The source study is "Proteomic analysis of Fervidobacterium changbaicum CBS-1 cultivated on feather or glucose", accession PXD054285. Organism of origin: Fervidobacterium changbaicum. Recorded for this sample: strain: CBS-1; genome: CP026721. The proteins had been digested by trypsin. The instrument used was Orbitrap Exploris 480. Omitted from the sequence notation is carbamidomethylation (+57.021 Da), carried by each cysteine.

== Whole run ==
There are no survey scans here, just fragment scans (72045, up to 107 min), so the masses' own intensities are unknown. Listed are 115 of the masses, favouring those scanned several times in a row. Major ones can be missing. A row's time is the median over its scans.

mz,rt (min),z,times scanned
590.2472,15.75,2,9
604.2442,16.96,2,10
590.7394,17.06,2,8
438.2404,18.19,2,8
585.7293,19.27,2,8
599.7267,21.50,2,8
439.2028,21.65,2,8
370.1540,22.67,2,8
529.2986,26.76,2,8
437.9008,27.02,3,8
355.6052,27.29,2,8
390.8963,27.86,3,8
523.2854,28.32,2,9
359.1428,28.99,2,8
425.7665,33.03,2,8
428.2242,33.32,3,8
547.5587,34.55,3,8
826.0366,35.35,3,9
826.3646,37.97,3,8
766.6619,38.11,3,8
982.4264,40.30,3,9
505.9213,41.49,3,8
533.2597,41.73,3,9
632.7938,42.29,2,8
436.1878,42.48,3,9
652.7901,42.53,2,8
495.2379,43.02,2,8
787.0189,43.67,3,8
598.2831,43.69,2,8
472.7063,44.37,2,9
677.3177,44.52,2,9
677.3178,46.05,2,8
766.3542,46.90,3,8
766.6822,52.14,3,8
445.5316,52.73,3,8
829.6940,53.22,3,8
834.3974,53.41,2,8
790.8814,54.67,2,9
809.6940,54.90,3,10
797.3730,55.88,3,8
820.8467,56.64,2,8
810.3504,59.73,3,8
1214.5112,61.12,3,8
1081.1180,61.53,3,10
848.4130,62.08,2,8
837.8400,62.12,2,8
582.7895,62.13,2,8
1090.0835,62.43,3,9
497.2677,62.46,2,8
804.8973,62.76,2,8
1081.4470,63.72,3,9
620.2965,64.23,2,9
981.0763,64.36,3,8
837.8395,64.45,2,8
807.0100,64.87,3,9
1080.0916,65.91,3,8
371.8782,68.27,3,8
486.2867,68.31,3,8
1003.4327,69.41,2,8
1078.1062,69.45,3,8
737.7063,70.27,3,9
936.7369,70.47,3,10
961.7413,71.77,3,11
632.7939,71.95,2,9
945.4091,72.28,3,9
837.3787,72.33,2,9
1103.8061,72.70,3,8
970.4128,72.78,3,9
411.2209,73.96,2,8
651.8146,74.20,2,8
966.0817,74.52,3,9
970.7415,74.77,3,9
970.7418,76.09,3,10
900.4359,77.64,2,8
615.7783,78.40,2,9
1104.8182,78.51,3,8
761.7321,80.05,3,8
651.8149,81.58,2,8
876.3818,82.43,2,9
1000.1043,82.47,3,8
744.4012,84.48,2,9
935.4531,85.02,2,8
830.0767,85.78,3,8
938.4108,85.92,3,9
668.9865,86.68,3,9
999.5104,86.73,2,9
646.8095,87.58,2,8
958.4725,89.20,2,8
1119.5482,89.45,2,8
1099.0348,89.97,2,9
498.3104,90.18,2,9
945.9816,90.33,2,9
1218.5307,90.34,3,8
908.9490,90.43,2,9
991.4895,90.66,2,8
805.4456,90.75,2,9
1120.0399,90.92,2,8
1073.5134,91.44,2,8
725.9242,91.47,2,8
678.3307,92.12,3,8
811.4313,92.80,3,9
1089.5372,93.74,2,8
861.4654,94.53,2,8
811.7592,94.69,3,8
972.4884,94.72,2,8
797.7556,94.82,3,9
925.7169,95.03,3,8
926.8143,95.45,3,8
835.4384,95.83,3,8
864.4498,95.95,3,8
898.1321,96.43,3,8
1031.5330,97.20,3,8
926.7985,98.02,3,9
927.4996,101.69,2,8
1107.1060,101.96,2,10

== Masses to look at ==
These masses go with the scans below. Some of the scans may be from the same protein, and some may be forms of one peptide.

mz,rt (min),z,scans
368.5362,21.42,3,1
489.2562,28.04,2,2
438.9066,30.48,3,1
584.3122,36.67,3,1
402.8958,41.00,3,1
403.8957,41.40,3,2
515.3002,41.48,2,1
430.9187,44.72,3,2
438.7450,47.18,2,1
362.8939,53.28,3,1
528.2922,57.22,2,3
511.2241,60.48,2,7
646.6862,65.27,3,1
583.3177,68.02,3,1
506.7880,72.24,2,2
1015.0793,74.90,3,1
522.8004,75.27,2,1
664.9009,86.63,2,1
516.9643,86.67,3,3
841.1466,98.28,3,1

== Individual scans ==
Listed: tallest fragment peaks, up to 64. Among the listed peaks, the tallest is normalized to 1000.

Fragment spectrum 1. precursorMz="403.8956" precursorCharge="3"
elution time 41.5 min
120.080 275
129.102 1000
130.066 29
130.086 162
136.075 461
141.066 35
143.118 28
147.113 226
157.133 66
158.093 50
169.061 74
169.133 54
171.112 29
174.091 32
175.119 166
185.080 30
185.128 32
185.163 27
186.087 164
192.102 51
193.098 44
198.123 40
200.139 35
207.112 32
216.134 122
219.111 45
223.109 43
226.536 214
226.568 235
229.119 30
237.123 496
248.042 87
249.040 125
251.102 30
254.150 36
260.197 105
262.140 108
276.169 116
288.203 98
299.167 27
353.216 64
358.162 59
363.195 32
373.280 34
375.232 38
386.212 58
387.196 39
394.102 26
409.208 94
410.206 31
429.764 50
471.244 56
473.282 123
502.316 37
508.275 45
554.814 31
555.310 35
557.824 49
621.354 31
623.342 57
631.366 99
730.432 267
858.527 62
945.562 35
Fragment annotation: [(129.102, "y1-H2O"), (237.123, "a2"), (136.075, "Imm-Y"), (730.432, "y6"), (147.113, "y1"), (130.086, "y1-NH3"), (473.282, "y8++"), (260.197, "y2"), (631.366, "y5"), (858.527, "y7"), (358.162, "int(VEE)"), (471.244, "int(VEEI)"), (429.764, "y7++"), (502.316, "y4"), (945.562, "y8"), (373.280, "y3"), (554.814, "y9++")]
Candidate sequences:
* TYSKVEEILK	0.99

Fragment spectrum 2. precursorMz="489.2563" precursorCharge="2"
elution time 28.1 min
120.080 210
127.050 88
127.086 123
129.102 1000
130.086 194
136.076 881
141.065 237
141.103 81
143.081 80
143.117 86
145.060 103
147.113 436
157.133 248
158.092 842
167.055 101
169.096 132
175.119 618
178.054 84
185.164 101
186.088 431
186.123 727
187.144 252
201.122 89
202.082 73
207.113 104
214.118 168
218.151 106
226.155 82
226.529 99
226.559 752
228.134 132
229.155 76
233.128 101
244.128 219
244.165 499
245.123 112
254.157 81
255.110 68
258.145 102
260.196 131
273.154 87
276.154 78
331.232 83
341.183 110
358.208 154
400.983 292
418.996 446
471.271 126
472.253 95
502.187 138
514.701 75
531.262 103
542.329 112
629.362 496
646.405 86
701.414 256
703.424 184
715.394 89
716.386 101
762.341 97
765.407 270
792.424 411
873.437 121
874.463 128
Fragment annotation: [(129.102, "y1-H2O"), (136.076, "Imm-Y"), (158.092, "a2"), (244.165, "y2"), (629.362, "y6"), (147.113, "y1"), (186.088, "b2"), (792.424, "y7"), (130.086, "y1-NH3"), (358.208, "y3"), (542.329, "y5"), (341.183, "y3-NH3"), (226.155, "y2-H2O")]
Candidate sequences:
* NAYSALNPK	0.99

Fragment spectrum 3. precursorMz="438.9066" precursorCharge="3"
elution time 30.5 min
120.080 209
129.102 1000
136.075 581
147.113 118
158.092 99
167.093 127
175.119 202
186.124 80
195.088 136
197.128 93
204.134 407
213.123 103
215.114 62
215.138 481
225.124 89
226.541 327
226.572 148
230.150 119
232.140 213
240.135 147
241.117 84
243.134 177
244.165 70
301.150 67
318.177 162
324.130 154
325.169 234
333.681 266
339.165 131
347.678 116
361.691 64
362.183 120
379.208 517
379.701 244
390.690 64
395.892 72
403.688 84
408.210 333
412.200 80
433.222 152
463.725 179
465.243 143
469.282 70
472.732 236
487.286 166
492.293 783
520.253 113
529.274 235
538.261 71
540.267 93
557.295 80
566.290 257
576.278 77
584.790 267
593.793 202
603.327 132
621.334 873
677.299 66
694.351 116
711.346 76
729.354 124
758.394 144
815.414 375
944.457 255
Fragment annotation: [(129.102, "y1-H2O"), (136.075, "Imm-Y"), (204.134, "y2"), (566.290, "y5"), (120.080, "Imm-F"), (487.286, "b5"), (318.177, "y3"), (465.243, "y4"), (729.354, "y6"), (230.150, "b2"), (147.113, "y1"), (213.123, "b2-NH3"), (186.124, "y2-H2O"), (711.346, "y6-H2O"), (301.150, "y3-NH3")]
Candidate sequences:
* TKGTVVYTFNGK	0.99
Probable second peptide in the scan: KELEGHELFGR/3 at m/z 438.90, with y1 175.119, y2 232.140, y3 379.208, y4 492.293, b5 557.295, y5 621.334, b6 694.351, y6 758.394, y7 815.414, y8 944.457

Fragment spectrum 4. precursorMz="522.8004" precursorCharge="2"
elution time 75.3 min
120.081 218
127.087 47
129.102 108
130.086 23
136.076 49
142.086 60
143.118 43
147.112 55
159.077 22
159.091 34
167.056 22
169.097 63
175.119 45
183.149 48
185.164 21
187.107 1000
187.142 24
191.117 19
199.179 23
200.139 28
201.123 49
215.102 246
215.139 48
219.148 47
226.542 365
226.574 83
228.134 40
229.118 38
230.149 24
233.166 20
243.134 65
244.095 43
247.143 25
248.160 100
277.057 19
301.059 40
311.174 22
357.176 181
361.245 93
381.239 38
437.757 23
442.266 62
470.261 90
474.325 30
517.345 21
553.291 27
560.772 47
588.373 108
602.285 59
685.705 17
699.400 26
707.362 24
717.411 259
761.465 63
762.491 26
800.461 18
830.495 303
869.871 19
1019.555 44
Fragment annotation: [(187.107, "a2"), (830.495, "y7"), (717.411, "y6"), (215.102, "b2"), (357.176, "int(IEN)"), (588.373, "y5"), (129.102, "y1-H2O"), (248.160, "y2"), (361.245, "y3"), (470.261, "int(IENI)"), (243.134, "int(IE)"), (442.266, "int(NILT)"), (147.112, "y1"), (215.139, "int(LT)"), (244.095, "int(EN)"), (228.134, "int(NI)"), (474.325, "y4"), (200.139, "int(NI-CO)"), (699.400, "y6-H2O"), (187.142, "int(LT-CO)"), (230.149, "y2-H2O"), (130.086, "y1-NH3")]
Candidate sequences:
* DVIENILTK	0.99

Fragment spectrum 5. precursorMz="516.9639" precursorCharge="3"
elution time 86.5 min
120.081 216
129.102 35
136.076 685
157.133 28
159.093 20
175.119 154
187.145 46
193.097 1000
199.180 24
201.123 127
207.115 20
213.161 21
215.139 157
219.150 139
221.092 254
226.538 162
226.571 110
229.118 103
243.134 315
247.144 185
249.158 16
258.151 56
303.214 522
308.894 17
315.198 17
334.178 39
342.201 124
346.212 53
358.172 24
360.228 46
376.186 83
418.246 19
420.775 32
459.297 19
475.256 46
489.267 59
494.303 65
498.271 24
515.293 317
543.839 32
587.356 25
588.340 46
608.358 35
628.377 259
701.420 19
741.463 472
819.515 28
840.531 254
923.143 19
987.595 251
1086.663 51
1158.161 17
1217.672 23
Fragment annotation: [(193.097, "a2"), (136.076, "Imm-Y"), (303.214, "y2"), (741.463, "y6"), (515.293, "y4"), (243.134, "int(LE)"), (628.377, "y5"), (221.092, "b2"), (840.531, "y7"), (987.595, "y8"), (120.081, "Imm-F"), (247.144, "int(VF)"), (215.139, "int(LE-CO)"), (175.119, "y1"), (219.150, "int(VF-CO)"), (201.123, "int(EV-CO)"), (342.201, "int(LEV)"), (229.118, "int(EV)"), (376.186, "int(EVF)"), (494.303, "y8++"), (258.151, "y4++"), (346.212, "int(VFV)"), (1086.663, "y9"), (475.256, "int(EVFV)"), (360.228, "int(FVI)"), (334.178, "b3"), (608.358, "y10++"), (543.839, "y9++"), (498.271, "y4-NH3"), (213.161, "int(VI)"), (418.246, "y3"), (459.297, "int(VFVI)")]
Candidate sequences:
* GYLEVFVILPDKR	0.99

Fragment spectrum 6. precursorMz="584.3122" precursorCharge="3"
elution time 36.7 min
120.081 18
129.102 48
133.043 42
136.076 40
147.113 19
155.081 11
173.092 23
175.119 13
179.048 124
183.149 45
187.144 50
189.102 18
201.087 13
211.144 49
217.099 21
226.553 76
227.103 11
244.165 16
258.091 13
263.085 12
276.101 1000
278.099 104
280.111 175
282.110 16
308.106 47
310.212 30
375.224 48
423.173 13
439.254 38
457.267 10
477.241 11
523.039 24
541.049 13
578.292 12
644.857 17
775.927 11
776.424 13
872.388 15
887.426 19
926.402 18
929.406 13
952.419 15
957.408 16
Fragment annotation: [(129.102, "y1-H2O"), (136.076, "Imm-Y"), (173.092, "a2"), (147.113, "y1"), (644.857, "y12++"), (776.424, "y14++ isotope"), (201.087, "b2"), (775.927, "y14++")]
Candidate sequences:
* AEYVGKLDLAKEEGTK	0.50

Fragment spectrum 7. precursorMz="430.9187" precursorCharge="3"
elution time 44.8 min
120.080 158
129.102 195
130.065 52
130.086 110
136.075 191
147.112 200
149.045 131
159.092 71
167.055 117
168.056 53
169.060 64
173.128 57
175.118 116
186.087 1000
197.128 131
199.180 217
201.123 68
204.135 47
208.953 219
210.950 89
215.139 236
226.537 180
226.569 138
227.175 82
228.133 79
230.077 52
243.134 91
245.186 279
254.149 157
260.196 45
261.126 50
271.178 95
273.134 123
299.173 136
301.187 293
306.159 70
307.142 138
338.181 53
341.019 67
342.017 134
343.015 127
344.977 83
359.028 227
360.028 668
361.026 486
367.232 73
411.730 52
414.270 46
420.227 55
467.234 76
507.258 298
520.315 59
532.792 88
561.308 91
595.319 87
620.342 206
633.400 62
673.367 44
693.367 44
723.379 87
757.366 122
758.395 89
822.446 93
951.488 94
Fragment annotation: [(199.180, "a2"), (136.075, "Imm-Y"), (175.118, "y1"), (951.488, "y7"), (822.446, "y6"), (532.792, "y8++"), (595.319, "y4"), (723.379, "y5"), (227.175, "b2"), (338.181, "y2"), (411.730, "y6++")]
Candidate sequences:
* ILLEVQKEYR	0.90

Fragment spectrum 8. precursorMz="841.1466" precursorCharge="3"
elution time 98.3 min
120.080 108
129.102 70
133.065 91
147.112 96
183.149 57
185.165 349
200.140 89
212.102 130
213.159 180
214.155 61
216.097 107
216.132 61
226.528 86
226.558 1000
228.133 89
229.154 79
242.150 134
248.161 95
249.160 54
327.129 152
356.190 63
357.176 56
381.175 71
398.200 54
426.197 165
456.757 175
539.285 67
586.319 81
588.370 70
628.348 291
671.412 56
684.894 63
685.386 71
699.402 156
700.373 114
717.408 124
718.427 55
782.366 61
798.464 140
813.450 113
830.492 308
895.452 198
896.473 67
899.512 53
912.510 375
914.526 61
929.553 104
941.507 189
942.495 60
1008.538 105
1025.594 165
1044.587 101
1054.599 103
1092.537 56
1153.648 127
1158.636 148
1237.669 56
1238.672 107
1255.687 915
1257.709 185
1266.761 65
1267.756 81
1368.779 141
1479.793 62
Against scan 4, the neutral mass is about 1476.83 Da heavier. Recurring here: that scan's y1, y2, y5, y6 and y7.
Fragment annotation: [(1255.687, "y11"), (912.510, "b9"), (185.165, "a2"), (830.492, "y7"), (628.348, "y11++"), (213.159, "b2"), (456.757, "b9++"), (1025.594, "b10"), (426.197, "int(PNDV)"), (699.402, "b7"), (327.129, "int(PND)"), (1158.636, "y10"), (1368.779, "y12"), (798.464, "b8"), (242.150, "int(IQ)"), (212.102, "int(PN)"), (1153.648, "b11"), (717.408, "y6"), (1238.672, "y11-NH3"), (929.553, "y8"), (1044.587, "y9"), (147.112, "y1"), (248.161, "y2"), (200.140, "int(NI-CO)"), (228.133, "int(NI)"), (1267.756, "b12 isotope"), (229.154, "y4-NH3++"), (129.102, "y1-H2O"), (588.370, "y5"), (1266.761, "b12"), (684.894, "y12++"), (356.190, "int(NIQ)"), (1479.793, "y13-NH3"), (216.132, "int(SK)"), (214.155, "int(IQ-CO)"), (1237.669, "y11-H2O"), (357.176, "int(IEN)")]
Candidate sequences:
* IVSKDGVVNIQLPNDVIENILTK	0.99

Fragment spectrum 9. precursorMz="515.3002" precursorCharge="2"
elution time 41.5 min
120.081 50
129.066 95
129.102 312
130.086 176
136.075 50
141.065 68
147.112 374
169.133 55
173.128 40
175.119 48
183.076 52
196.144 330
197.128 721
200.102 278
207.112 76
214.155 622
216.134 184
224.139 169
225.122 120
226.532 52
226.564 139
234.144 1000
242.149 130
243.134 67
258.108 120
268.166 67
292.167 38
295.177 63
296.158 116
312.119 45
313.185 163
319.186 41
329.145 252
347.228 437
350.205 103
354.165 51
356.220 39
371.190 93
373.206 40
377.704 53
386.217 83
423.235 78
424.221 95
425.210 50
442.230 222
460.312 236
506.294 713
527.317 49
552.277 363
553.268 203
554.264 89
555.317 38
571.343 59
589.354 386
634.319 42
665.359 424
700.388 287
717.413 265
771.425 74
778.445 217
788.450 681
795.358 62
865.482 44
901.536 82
Fragment annotation: [(234.144, "y2"), (506.294, "precursor-H2O++"), (788.450, "y7"), (214.155, "a2"), (347.228, "y3"), (665.359, "b6-H2O"), (589.354, "y5"), (147.112, "y1"), (552.277, "b5-H2O"), (129.102, "y1-H2O"), (700.388, "y6-NH3"), (200.102, "int(AQ)"), (717.413, "y6"), (329.145, "int(AQE)"), (460.312, "y4"), (442.230, "int(LAQE)"), (778.445, "b7-H2O"), (216.134, "y2-H2O"), (130.086, "y1-NH3"), (224.139, "b2-H2O"), (313.185, "b3"), (242.149, "b2"), (258.108, "int(QE)"), (225.122, "b2-NH3"), (296.158, "b3-NH3"), (350.205, "y6-H2O++"), (424.221, "b4-NH3"), (371.190, "int(QEI)"), (386.217, "y7-NH3++"), (901.536, "y8"), (423.235, "b4-H2O"), (771.425, "y7-NH3"), (243.134, "int(EI)"), (571.343, "y5-H2O"), (865.482, "b8-H2O"), (356.220, "int(EII)")]
Candidate sequences:
* QLAQEIISK	0.99

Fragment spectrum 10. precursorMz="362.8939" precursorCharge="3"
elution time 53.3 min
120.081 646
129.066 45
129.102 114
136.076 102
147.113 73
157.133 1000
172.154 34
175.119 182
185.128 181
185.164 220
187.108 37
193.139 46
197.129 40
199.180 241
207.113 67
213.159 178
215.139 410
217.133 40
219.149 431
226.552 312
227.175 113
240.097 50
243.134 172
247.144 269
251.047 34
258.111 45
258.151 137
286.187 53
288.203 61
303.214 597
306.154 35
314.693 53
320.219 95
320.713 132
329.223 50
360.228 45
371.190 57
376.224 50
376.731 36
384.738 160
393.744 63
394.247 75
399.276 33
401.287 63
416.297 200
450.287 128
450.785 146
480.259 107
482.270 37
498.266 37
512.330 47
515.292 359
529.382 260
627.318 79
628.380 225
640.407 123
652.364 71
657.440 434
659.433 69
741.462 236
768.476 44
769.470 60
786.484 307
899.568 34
Against scan 5, this peptide measures about 462.21 Da lighter. Shared peaks include that scan's y1, y2, y4, y4++, y5 and y6.
Fragment annotation: [(120.081, "Imm-F"), (303.214, "y2"), (219.149, "a2"), (515.292, "y4"), (247.144, "b2"), (741.462, "y6"), (628.380, "y5"), (175.119, "y1"), (258.151, "y4++"), (314.693, "y5++"), (286.187, "y2-NH3"), (360.228, "int(FVI)"), (498.266, "y4-NH3")]
Candidate sequences:
* VFVILPDKR	0.99

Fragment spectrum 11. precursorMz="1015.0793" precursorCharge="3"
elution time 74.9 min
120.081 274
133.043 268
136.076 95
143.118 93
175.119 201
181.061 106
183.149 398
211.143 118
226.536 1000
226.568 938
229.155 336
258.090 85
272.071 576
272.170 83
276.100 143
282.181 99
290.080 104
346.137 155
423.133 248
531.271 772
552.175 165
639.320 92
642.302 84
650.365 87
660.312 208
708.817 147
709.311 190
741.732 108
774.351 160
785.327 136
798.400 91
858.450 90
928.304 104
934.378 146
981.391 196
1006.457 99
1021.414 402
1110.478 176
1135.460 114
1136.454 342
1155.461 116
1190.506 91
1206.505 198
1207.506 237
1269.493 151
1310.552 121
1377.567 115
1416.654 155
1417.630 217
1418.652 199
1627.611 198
Fragment annotation: -
Candidate sequences: none found

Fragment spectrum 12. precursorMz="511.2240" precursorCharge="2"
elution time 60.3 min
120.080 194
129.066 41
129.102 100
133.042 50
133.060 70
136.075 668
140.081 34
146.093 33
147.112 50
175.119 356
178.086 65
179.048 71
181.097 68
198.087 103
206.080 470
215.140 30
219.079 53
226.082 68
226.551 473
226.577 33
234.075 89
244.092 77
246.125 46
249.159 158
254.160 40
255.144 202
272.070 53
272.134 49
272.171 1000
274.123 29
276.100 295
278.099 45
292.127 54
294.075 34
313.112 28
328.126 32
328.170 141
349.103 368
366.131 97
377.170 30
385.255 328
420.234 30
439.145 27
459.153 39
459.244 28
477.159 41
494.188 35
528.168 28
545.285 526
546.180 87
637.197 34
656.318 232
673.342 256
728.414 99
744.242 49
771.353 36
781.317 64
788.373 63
Fragment annotation: -
Candidate sequences: unassigned

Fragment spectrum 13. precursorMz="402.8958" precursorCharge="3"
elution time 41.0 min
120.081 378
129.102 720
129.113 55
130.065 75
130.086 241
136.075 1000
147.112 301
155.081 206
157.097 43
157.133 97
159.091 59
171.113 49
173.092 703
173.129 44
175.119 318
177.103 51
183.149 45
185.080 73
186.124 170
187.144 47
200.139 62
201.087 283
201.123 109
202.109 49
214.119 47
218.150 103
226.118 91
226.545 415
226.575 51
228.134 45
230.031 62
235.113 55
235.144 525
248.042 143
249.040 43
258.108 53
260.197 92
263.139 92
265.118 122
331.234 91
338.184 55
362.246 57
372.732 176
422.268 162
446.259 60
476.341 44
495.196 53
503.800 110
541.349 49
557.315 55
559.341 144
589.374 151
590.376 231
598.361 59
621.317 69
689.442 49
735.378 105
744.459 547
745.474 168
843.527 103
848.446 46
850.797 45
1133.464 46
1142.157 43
Fragment annotation: [(136.075, "Imm-Y"), (129.102, "y1-H2O"), (173.092, "a2"), (744.459, "y7"), (235.144, "int(YV-CO)"), (147.112, "y1"), (201.087, "b2"), (130.086, "y1-NH3"), (372.732, "y7++"), (186.124, "int(GK)"), (422.268, "y8++"), (559.341, "y5"), (503.800, "y9++"), (201.123, "y2-NH3"), (843.527, "y8"), (218.150, "y2"), (263.139, "int(YV)"), (331.234, "y3"), (200.139, "y2-H2O"), (446.259, "y4"), (157.097, "int(VG)")]
Candidate sequences:
* AEYVGKLDLAK	0.99

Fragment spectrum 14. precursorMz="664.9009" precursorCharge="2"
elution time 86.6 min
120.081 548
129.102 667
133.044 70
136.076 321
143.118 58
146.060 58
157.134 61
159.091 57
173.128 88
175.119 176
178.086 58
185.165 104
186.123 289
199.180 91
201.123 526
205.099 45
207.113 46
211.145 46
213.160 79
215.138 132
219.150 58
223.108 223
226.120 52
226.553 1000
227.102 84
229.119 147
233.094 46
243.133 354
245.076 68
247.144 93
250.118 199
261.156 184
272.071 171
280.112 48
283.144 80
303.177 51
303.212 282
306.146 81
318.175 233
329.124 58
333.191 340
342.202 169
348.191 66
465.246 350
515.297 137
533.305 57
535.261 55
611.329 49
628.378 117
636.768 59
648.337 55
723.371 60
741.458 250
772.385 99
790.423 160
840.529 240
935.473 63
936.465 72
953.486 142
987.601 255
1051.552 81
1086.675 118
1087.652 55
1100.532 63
Relative to scan 5, this peptide measures about 220.08 Da lighter. Recurring here: scan 5's y1, y2, y4, y5, y6, y7, y8 and y9.
Fragment annotation: [(120.081, "Imm-F"), (243.133, "b2"), (303.212, "y2"), (987.601, "y8"), (741.458, "y6"), (840.529, "y7"), (175.119, "y1"), (342.202, "b3"), (515.297, "y4"), (215.138, "a2"), (1086.675, "y9"), (628.378, "y5")]
Candidate sequences:
* LEVFVILPDKR	0.99

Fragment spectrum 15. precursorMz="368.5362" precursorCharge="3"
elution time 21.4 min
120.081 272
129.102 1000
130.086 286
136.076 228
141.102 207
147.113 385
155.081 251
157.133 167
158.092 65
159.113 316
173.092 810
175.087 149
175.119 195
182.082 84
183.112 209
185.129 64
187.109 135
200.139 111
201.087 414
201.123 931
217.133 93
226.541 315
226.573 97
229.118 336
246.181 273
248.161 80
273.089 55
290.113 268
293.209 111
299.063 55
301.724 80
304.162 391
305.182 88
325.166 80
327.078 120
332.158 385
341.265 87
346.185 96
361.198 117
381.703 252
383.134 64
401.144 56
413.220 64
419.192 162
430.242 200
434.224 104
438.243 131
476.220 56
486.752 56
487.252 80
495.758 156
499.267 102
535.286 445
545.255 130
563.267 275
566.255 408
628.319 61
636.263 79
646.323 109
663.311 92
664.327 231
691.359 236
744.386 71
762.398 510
Fragment annotation: [(129.102, "y1-H2O"), (201.123, "a2"), (762.398, "y7"), (147.113, "y1"), (229.118, "b2"), (130.086, "y1-NH3"), (563.267, "y5"), (381.703, "y7++"), (691.359, "y6"), (495.758, "y9++"), (438.243, "y8++"), (545.255, "y5-H2O"), (434.224, "y4"), (346.185, "y6++"), (305.182, "y3"), (248.161, "y2"), (744.386, "y7-H2O"), (486.752, "y9-H2O++")]
Candidate sequences:
* LDLAKEEGTK	0.99

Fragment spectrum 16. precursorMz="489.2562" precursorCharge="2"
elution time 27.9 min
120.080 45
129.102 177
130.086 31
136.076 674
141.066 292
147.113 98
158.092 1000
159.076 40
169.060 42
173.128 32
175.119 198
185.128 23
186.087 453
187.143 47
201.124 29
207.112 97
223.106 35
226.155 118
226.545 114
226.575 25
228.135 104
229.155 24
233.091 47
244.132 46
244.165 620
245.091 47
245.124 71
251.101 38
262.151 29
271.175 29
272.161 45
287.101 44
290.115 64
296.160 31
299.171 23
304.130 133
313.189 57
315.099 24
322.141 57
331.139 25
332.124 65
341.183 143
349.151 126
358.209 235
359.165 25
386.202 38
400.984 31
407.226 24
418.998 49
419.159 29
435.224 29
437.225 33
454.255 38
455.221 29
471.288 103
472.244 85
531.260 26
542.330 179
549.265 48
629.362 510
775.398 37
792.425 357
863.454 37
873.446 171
Same precursor as scan 2 and at about the same time. Shared peaks include scan 2's b2, y1, y2, y3, y5, y6 and y7.
Fragment annotation: [(158.092, "a2"), (136.076, "Imm-Y"), (244.165, "y2"), (629.362, "y6"), (186.087, "b2"), (792.425, "y7"), (141.066, "int(SA-H2O)"), (358.209, "y3"), (542.330, "y5"), (129.102, "y1-H2O"), (341.183, "y3-NH3"), (304.130, "int(AYS-H2O)"), (349.151, "b3"), (226.155, "y2-H2O"), (228.135, "int(LN)"), (471.288, "y4"), (147.113, "y1"), (332.124, "b3-NH3"), (322.141, "int(AYS)"), (233.091, "int(YS-H2O)"), (272.161, "int(SAL)"), (169.060, "b2-NH3"), (159.076, "int(SA)"), (251.101, "int(YS)"), (386.202, "int(SALN)"), (863.454, "y8"), (775.398, "y7-NH3"), (223.106, "int(YS-CO)"), (130.086, "y1-NH3"), (419.159, "b4-NH3"), (435.224, "int(YSAL)"), (331.139, "b3-H2O"), (185.128, "int(AL)"), (299.171, "int(ALN)")]
Candidate sequences:
* NAYSALNPK	0.99

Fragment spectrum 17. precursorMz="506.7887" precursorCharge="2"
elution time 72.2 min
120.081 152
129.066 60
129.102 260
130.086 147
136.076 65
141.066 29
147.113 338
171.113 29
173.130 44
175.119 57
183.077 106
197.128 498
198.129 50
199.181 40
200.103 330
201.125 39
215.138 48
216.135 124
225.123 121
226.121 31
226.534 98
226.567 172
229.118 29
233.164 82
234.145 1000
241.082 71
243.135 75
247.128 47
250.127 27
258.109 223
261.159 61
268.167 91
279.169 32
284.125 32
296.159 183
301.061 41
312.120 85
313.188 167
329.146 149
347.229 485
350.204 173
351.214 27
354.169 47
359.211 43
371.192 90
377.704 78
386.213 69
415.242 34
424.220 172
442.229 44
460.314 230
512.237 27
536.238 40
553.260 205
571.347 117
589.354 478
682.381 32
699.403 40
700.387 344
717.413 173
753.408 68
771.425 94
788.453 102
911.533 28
Relative to scan 9, the neutral mass is about 17.02 Da lighter. Recurring here: that scan's y1, y2, y3, y4, y5, y6 and y7. Moved by the same mass: scan 9's b2 to 225.123, b3 to 296.159.
Fragment annotation: [(234.145, "y2"), (197.128, "a2"), (347.229, "y3"), (589.354, "y5"), (700.387, "y6-NH3"), (147.113, "y1"), (200.103, "int(AQ)"), (129.102, "y1-H2O"), (460.314, "y4"), (258.109, "int(QE)"), (553.260, "b5"), (296.159, "b3"), (717.413, "y6"), (350.204, "y6-H2O++"), (424.220, "b4"), (313.188, "int(LAQ)"), (329.146, "int(AQE)"), (130.086, "y1-NH3"), (216.135, "y2-H2O"), (225.123, "b2"), (571.347, "y5-H2O"), (788.453, "y7"), (771.425, "y7-NH3"), (268.167, "a3"), (371.192, "int(QEI)"), (243.135, "int(EI)"), (386.213, "y7-NH3++"), (215.138, "int(EI-CO)"), (173.130, "int(IS-CO)"), (442.229, "int(LAQE)"), (359.211, "y6++"), (536.238, "b5-NH3"), (699.403, "y6-H2O"), (201.125, "int(IS)")]
Candidate sequences:
* (-17.03)-QLAQEIISK	0.99

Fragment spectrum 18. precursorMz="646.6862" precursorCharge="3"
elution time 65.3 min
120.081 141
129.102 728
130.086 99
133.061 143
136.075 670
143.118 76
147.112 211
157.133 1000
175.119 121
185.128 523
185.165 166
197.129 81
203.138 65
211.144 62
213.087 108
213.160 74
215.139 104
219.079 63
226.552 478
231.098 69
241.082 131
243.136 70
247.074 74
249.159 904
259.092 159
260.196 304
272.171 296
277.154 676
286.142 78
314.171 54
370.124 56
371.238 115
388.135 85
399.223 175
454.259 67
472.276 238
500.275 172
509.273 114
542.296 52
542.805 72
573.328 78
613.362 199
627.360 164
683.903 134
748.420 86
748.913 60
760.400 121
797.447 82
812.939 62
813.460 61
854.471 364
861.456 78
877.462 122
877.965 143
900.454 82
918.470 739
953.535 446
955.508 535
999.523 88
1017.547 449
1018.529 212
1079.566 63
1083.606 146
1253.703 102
Fragment annotation: [(157.133, "a2"), (129.102, "y1-H2O"), (955.508, "y9"), (185.128, "b2"), (260.196, "y2"), (472.276, "y4"), (147.112, "y1"), (627.360, "y12++"), (1083.606, "y10"), (877.965, "y16++ isotope"), (683.903, "y13++"), (877.462, "y16++"), (1253.703, "y12"), (130.086, "y1-NH3"), (748.420, "y14++"), (388.135, "int(EEE)"), (286.142, "int(GEV)"), (573.328, "y5"), (812.939, "y15++"), (370.124, "int(EEE-H2O)"), (314.171, "b3"), (542.296, "y15+++")]
Candidate sequences:
* AIEEEIGIKPGEVTPDLK	0.99
Probable second peptide in the scan: YLVGTM(+15.99)IEVPR/2 at m/z 647.35, with y1 175.119, y2 272.171, b2 277.154, y3 371.238, y5 613.362, y6 760.400, y8 918.470

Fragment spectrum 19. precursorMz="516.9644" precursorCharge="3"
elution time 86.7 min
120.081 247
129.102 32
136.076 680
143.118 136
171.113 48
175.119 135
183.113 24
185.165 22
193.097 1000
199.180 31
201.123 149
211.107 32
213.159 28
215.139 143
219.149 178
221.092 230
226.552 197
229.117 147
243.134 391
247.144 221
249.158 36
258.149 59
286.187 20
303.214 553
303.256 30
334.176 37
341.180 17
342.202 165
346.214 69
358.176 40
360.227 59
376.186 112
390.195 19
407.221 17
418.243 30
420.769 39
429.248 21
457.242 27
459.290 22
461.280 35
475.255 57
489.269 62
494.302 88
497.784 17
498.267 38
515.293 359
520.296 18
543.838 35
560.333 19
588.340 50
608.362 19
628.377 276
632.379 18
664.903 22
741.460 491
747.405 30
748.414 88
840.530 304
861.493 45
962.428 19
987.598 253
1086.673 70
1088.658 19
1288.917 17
The same precursor as scan 5 and at about the same time. Recurring here: that scan's y5, y6, y7, y8, y8++, y9, y9++ and y10++.
Fragment annotation: [(193.097, "a2"), (136.076, "Imm-Y"), (303.214, "y2"), (741.460, "y6"), (243.134, "int(LE)"), (515.293, "y4"), (840.530, "y7"), (628.377, "y5"), (987.598, "y8"), (120.081, "Imm-F"), (221.092, "b2"), (247.144, "int(VF)"), (219.149, "int(VF-CO)"), (342.202, "int(LEV)"), (201.123, "int(EV-CO)"), (229.117, "int(EV)"), (215.139, "int(LE-CO)"), (175.119, "y1"), (376.186, "int(EVF)"), (494.302, "y8++"), (1086.673, "y9"), (346.214, "int(VFV)"), (489.269, "int(LEVF)"), (360.227, "int(FVI)"), (258.149, "y4++"), (475.255, "int(EVFV)"), (358.176, "int(EVF-H2O)"), (420.769, "y7++"), (498.267, "y4-NH3"), (334.176, "b3"), (543.838, "y9++"), (211.107, "int(EV-H2O)"), (418.243, "y3"), (213.159, "int(VI)"), (185.165, "int(VI-CO)"), (664.903, "y11++"), (286.187, "y2-NH3"), (608.362, "y10++"), (341.180, "int(PDK)")]
Candidate sequences:
* GYLEVFVILPDKR	0.99

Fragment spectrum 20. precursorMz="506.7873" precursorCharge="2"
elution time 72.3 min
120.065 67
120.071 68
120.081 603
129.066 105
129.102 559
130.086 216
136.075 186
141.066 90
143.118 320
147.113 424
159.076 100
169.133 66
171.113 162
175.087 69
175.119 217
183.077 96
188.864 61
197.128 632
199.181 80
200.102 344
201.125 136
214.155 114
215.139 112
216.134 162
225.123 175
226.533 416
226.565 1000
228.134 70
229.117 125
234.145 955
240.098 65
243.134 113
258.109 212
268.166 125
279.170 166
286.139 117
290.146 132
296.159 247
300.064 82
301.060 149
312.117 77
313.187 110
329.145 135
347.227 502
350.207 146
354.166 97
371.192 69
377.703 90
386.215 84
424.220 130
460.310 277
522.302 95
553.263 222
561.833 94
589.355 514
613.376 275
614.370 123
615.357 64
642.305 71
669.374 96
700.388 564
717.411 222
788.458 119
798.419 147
Same precursor as scan 17 and at about the same time. The peaks in common include that scan's b5, y1, y2, y3, y4, y5, y6 and y7.
Fragment annotation: [(234.145, "y2"), (197.128, "a2"), (700.388, "y6-NH3"), (129.102, "y1-H2O"), (589.355, "y5"), (347.227, "y3"), (147.113, "y1"), (200.102, "int(AQ)"), (460.310, "y4"), (296.159, "b3"), (553.263, "b5"), (717.411, "y6"), (130.086, "y1-NH3"), (258.109, "int(QE)"), (225.123, "b2"), (216.134, "y2-H2O"), (350.207, "y6-H2O++"), (201.125, "int(IS)"), (329.145, "int(AQE)"), (424.220, "b4"), (268.166, "a3"), (788.458, "y7"), (243.134, "int(EI)"), (215.139, "int(EI-CO)"), (313.187, "int(LAQ)"), (386.215, "y7-NH3++"), (371.192, "int(QEI)"), (240.098, "int(QE-H2O)")]
Candidate sequences:
* (-17.03)-QLAQEIISK	0.99

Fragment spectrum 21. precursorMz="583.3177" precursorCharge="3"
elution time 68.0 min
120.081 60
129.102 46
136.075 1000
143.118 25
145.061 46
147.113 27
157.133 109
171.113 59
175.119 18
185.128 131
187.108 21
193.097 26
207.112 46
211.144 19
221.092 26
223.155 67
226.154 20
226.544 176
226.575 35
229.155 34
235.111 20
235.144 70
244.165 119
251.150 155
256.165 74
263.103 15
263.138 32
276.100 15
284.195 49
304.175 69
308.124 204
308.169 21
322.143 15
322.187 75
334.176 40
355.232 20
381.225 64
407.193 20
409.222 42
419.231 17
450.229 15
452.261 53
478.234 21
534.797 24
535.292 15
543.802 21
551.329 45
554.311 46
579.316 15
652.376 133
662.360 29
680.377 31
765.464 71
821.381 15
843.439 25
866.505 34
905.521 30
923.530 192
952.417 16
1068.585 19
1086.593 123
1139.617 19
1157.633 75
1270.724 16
Fragment annotation: [(136.075, "Imm-Y"), (308.124, "b3"), (923.530, "y9"), (652.376, "y6"), (185.128, "int(AL)"), (1086.593, "y10"), (244.165, "y2"), (157.133, "int(AL-CO)"), (1157.633, "y11"), (256.165, "int(ALA)"), (765.464, "y7"), (235.144, "int(YV-CO)"), (381.225, "y3"), (171.113, "int(VA)"), (452.261, "y4"), (284.195, "int(VAL)"), (129.102, "y1-H2O"), (145.061, "b2"), (551.329, "y5"), (409.222, "int(TVAH)"), (334.176, "int(YVA)"), (866.505, "y8"), (263.138, "int(YV)"), (905.521, "y9-H2O"), (147.113, "y1"), (193.097, "int(GY-CO)"), (221.092, "int(GY)"), (143.118, "int(VA-CO)"), (534.797, "y10-H2O++"), (543.802, "y10++"), (478.234, "b5"), (308.169, "int(VAH)"), (355.232, "int(VALA)"), (226.154, "y2-H2O"), (407.193, "b4"), (1139.617, "y11-H2O"), (1068.585, "y10-H2O"), (419.231, "int(ALAY)"), (1270.724, "y12"), (579.316, "y11++"), (535.292, "y10-NH3++")]
Candidate sequences:
* SGYVALAYGTLTVAHPK	0.99

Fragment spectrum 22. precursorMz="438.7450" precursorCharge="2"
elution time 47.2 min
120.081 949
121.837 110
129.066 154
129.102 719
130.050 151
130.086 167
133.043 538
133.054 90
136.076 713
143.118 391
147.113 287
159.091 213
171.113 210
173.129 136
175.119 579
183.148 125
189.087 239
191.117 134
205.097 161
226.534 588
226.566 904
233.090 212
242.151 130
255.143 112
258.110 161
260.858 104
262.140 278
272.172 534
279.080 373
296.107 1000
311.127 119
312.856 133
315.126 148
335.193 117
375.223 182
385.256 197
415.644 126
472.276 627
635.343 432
Fragment annotation: [(129.102, "y1-H2O"), (136.076, "Imm-Y"), (472.276, "y4"), (635.343, "y5"), (147.113, "y1"), (262.140, "y2"), (375.223, "y3"), (130.086, "y1-NH3"), (129.066, "b2"), (242.151, "b3")]
Candidate sequences:
* AGIYPLDK	0.99

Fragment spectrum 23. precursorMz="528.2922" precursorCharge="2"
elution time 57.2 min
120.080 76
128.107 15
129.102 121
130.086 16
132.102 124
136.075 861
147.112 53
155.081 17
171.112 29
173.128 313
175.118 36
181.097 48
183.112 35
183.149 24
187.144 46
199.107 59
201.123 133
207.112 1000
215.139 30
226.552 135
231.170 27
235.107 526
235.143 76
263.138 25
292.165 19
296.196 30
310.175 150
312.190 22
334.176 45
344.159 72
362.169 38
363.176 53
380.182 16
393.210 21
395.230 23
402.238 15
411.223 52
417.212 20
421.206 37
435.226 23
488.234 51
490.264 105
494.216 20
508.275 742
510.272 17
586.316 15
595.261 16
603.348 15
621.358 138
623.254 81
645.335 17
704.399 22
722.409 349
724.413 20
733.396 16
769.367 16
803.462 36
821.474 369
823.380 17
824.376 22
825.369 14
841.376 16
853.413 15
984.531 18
Fragment annotation: -
Candidate sequences: unidentified

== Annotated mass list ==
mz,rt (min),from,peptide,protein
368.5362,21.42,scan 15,LDLAKEEGTK,Methyl-accepting chemotaxis protein (A0ABX5QQM5)
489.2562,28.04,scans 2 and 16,NAYSALNPK,Methyl-accepting chemotaxis protein (A0ABX5QQM5)
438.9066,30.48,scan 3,TKGTVVYTFNGK,Methyl-accepting chemotaxis protein (A0ABX5QQM5)
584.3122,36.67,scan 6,AEYVGKLDLAKEEGTK (uncertain),"Methyl-accepting chemotaxis protein (A0ABX5QQM5), if the peptide is right"
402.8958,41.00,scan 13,AEYVGKLDLAK,Methyl-accepting chemotaxis protein (A0ABX5QQM5)
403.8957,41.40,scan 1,TYSKVEEILK,NADH-quinone oxidoreductase subunit NuoE (A0ABX5QQ78)
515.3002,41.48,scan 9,QLAQEIISK,Methyl-accepting chemotaxis protein (A0ABX5QQM5)
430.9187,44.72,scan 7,ILLEVQKEYR,NADH-quinone oxidoreductase subunit NuoE (A0ABX5QQ78)
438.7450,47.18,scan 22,AGIYPLDK,Methyl-accepting chemotaxis protein (A0ABX5QQM5)
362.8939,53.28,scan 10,VFVILPDKR,Methyl-accepting chemotaxis protein (A0ABX5QQM5)
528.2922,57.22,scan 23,unlabelled,-
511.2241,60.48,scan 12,unlabelled,-
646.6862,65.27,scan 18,AIEEEIGIKPGEVTPDLK,NADH-quinone oxidoreductase subunit NuoE (A0ABX5QQ78)
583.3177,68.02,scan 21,SGYVALAYGTLTVAHPK,Methyl-accepting chemotaxis protein (A0ABX5QQM5)
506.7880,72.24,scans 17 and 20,(-17.03)-QLAQEIISK,Methyl-accepting chemotaxis protein (A0ABX5QQM5)
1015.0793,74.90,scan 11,unlabelled,-
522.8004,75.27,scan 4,DVIENILTK,Methyl-accepting chemotaxis protein (A0ABX5QQM5)
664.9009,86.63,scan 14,LEVFVILPDKR,Methyl-accepting chemotaxis protein (A0ABX5QQM5)
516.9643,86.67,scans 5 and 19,GYLEVFVILPDKR,Methyl-accepting chemotaxis protein (A0ABX5QQM5)
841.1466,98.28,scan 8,IVSKDGVVNIQLPNDVIENILTK,Methyl-accepting chemotaxis protein (A0ABX5QQM5)

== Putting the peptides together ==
- Scans 1, 7 and 18: 3 peptides of NADH-quinone oxidoreductase subunit NuoE (CBS1_01720, A0ABX5QQ78). These scans cover residues 5-14, 26-35 and 95-112 of its 160 residues.
- Scans 2, 3, 4, 5, 8, 9, 10, 13, 14, 15, 16, 17, 19, 20, 21 and 22: 12 peptides of Methyl-accepting chemotaxis protein (CBS1_00925, A0ABX5QQM5). These scans cover residues 95-139, 175-182 and 195-248 of its 662 residues. Scan 6 may belong here too.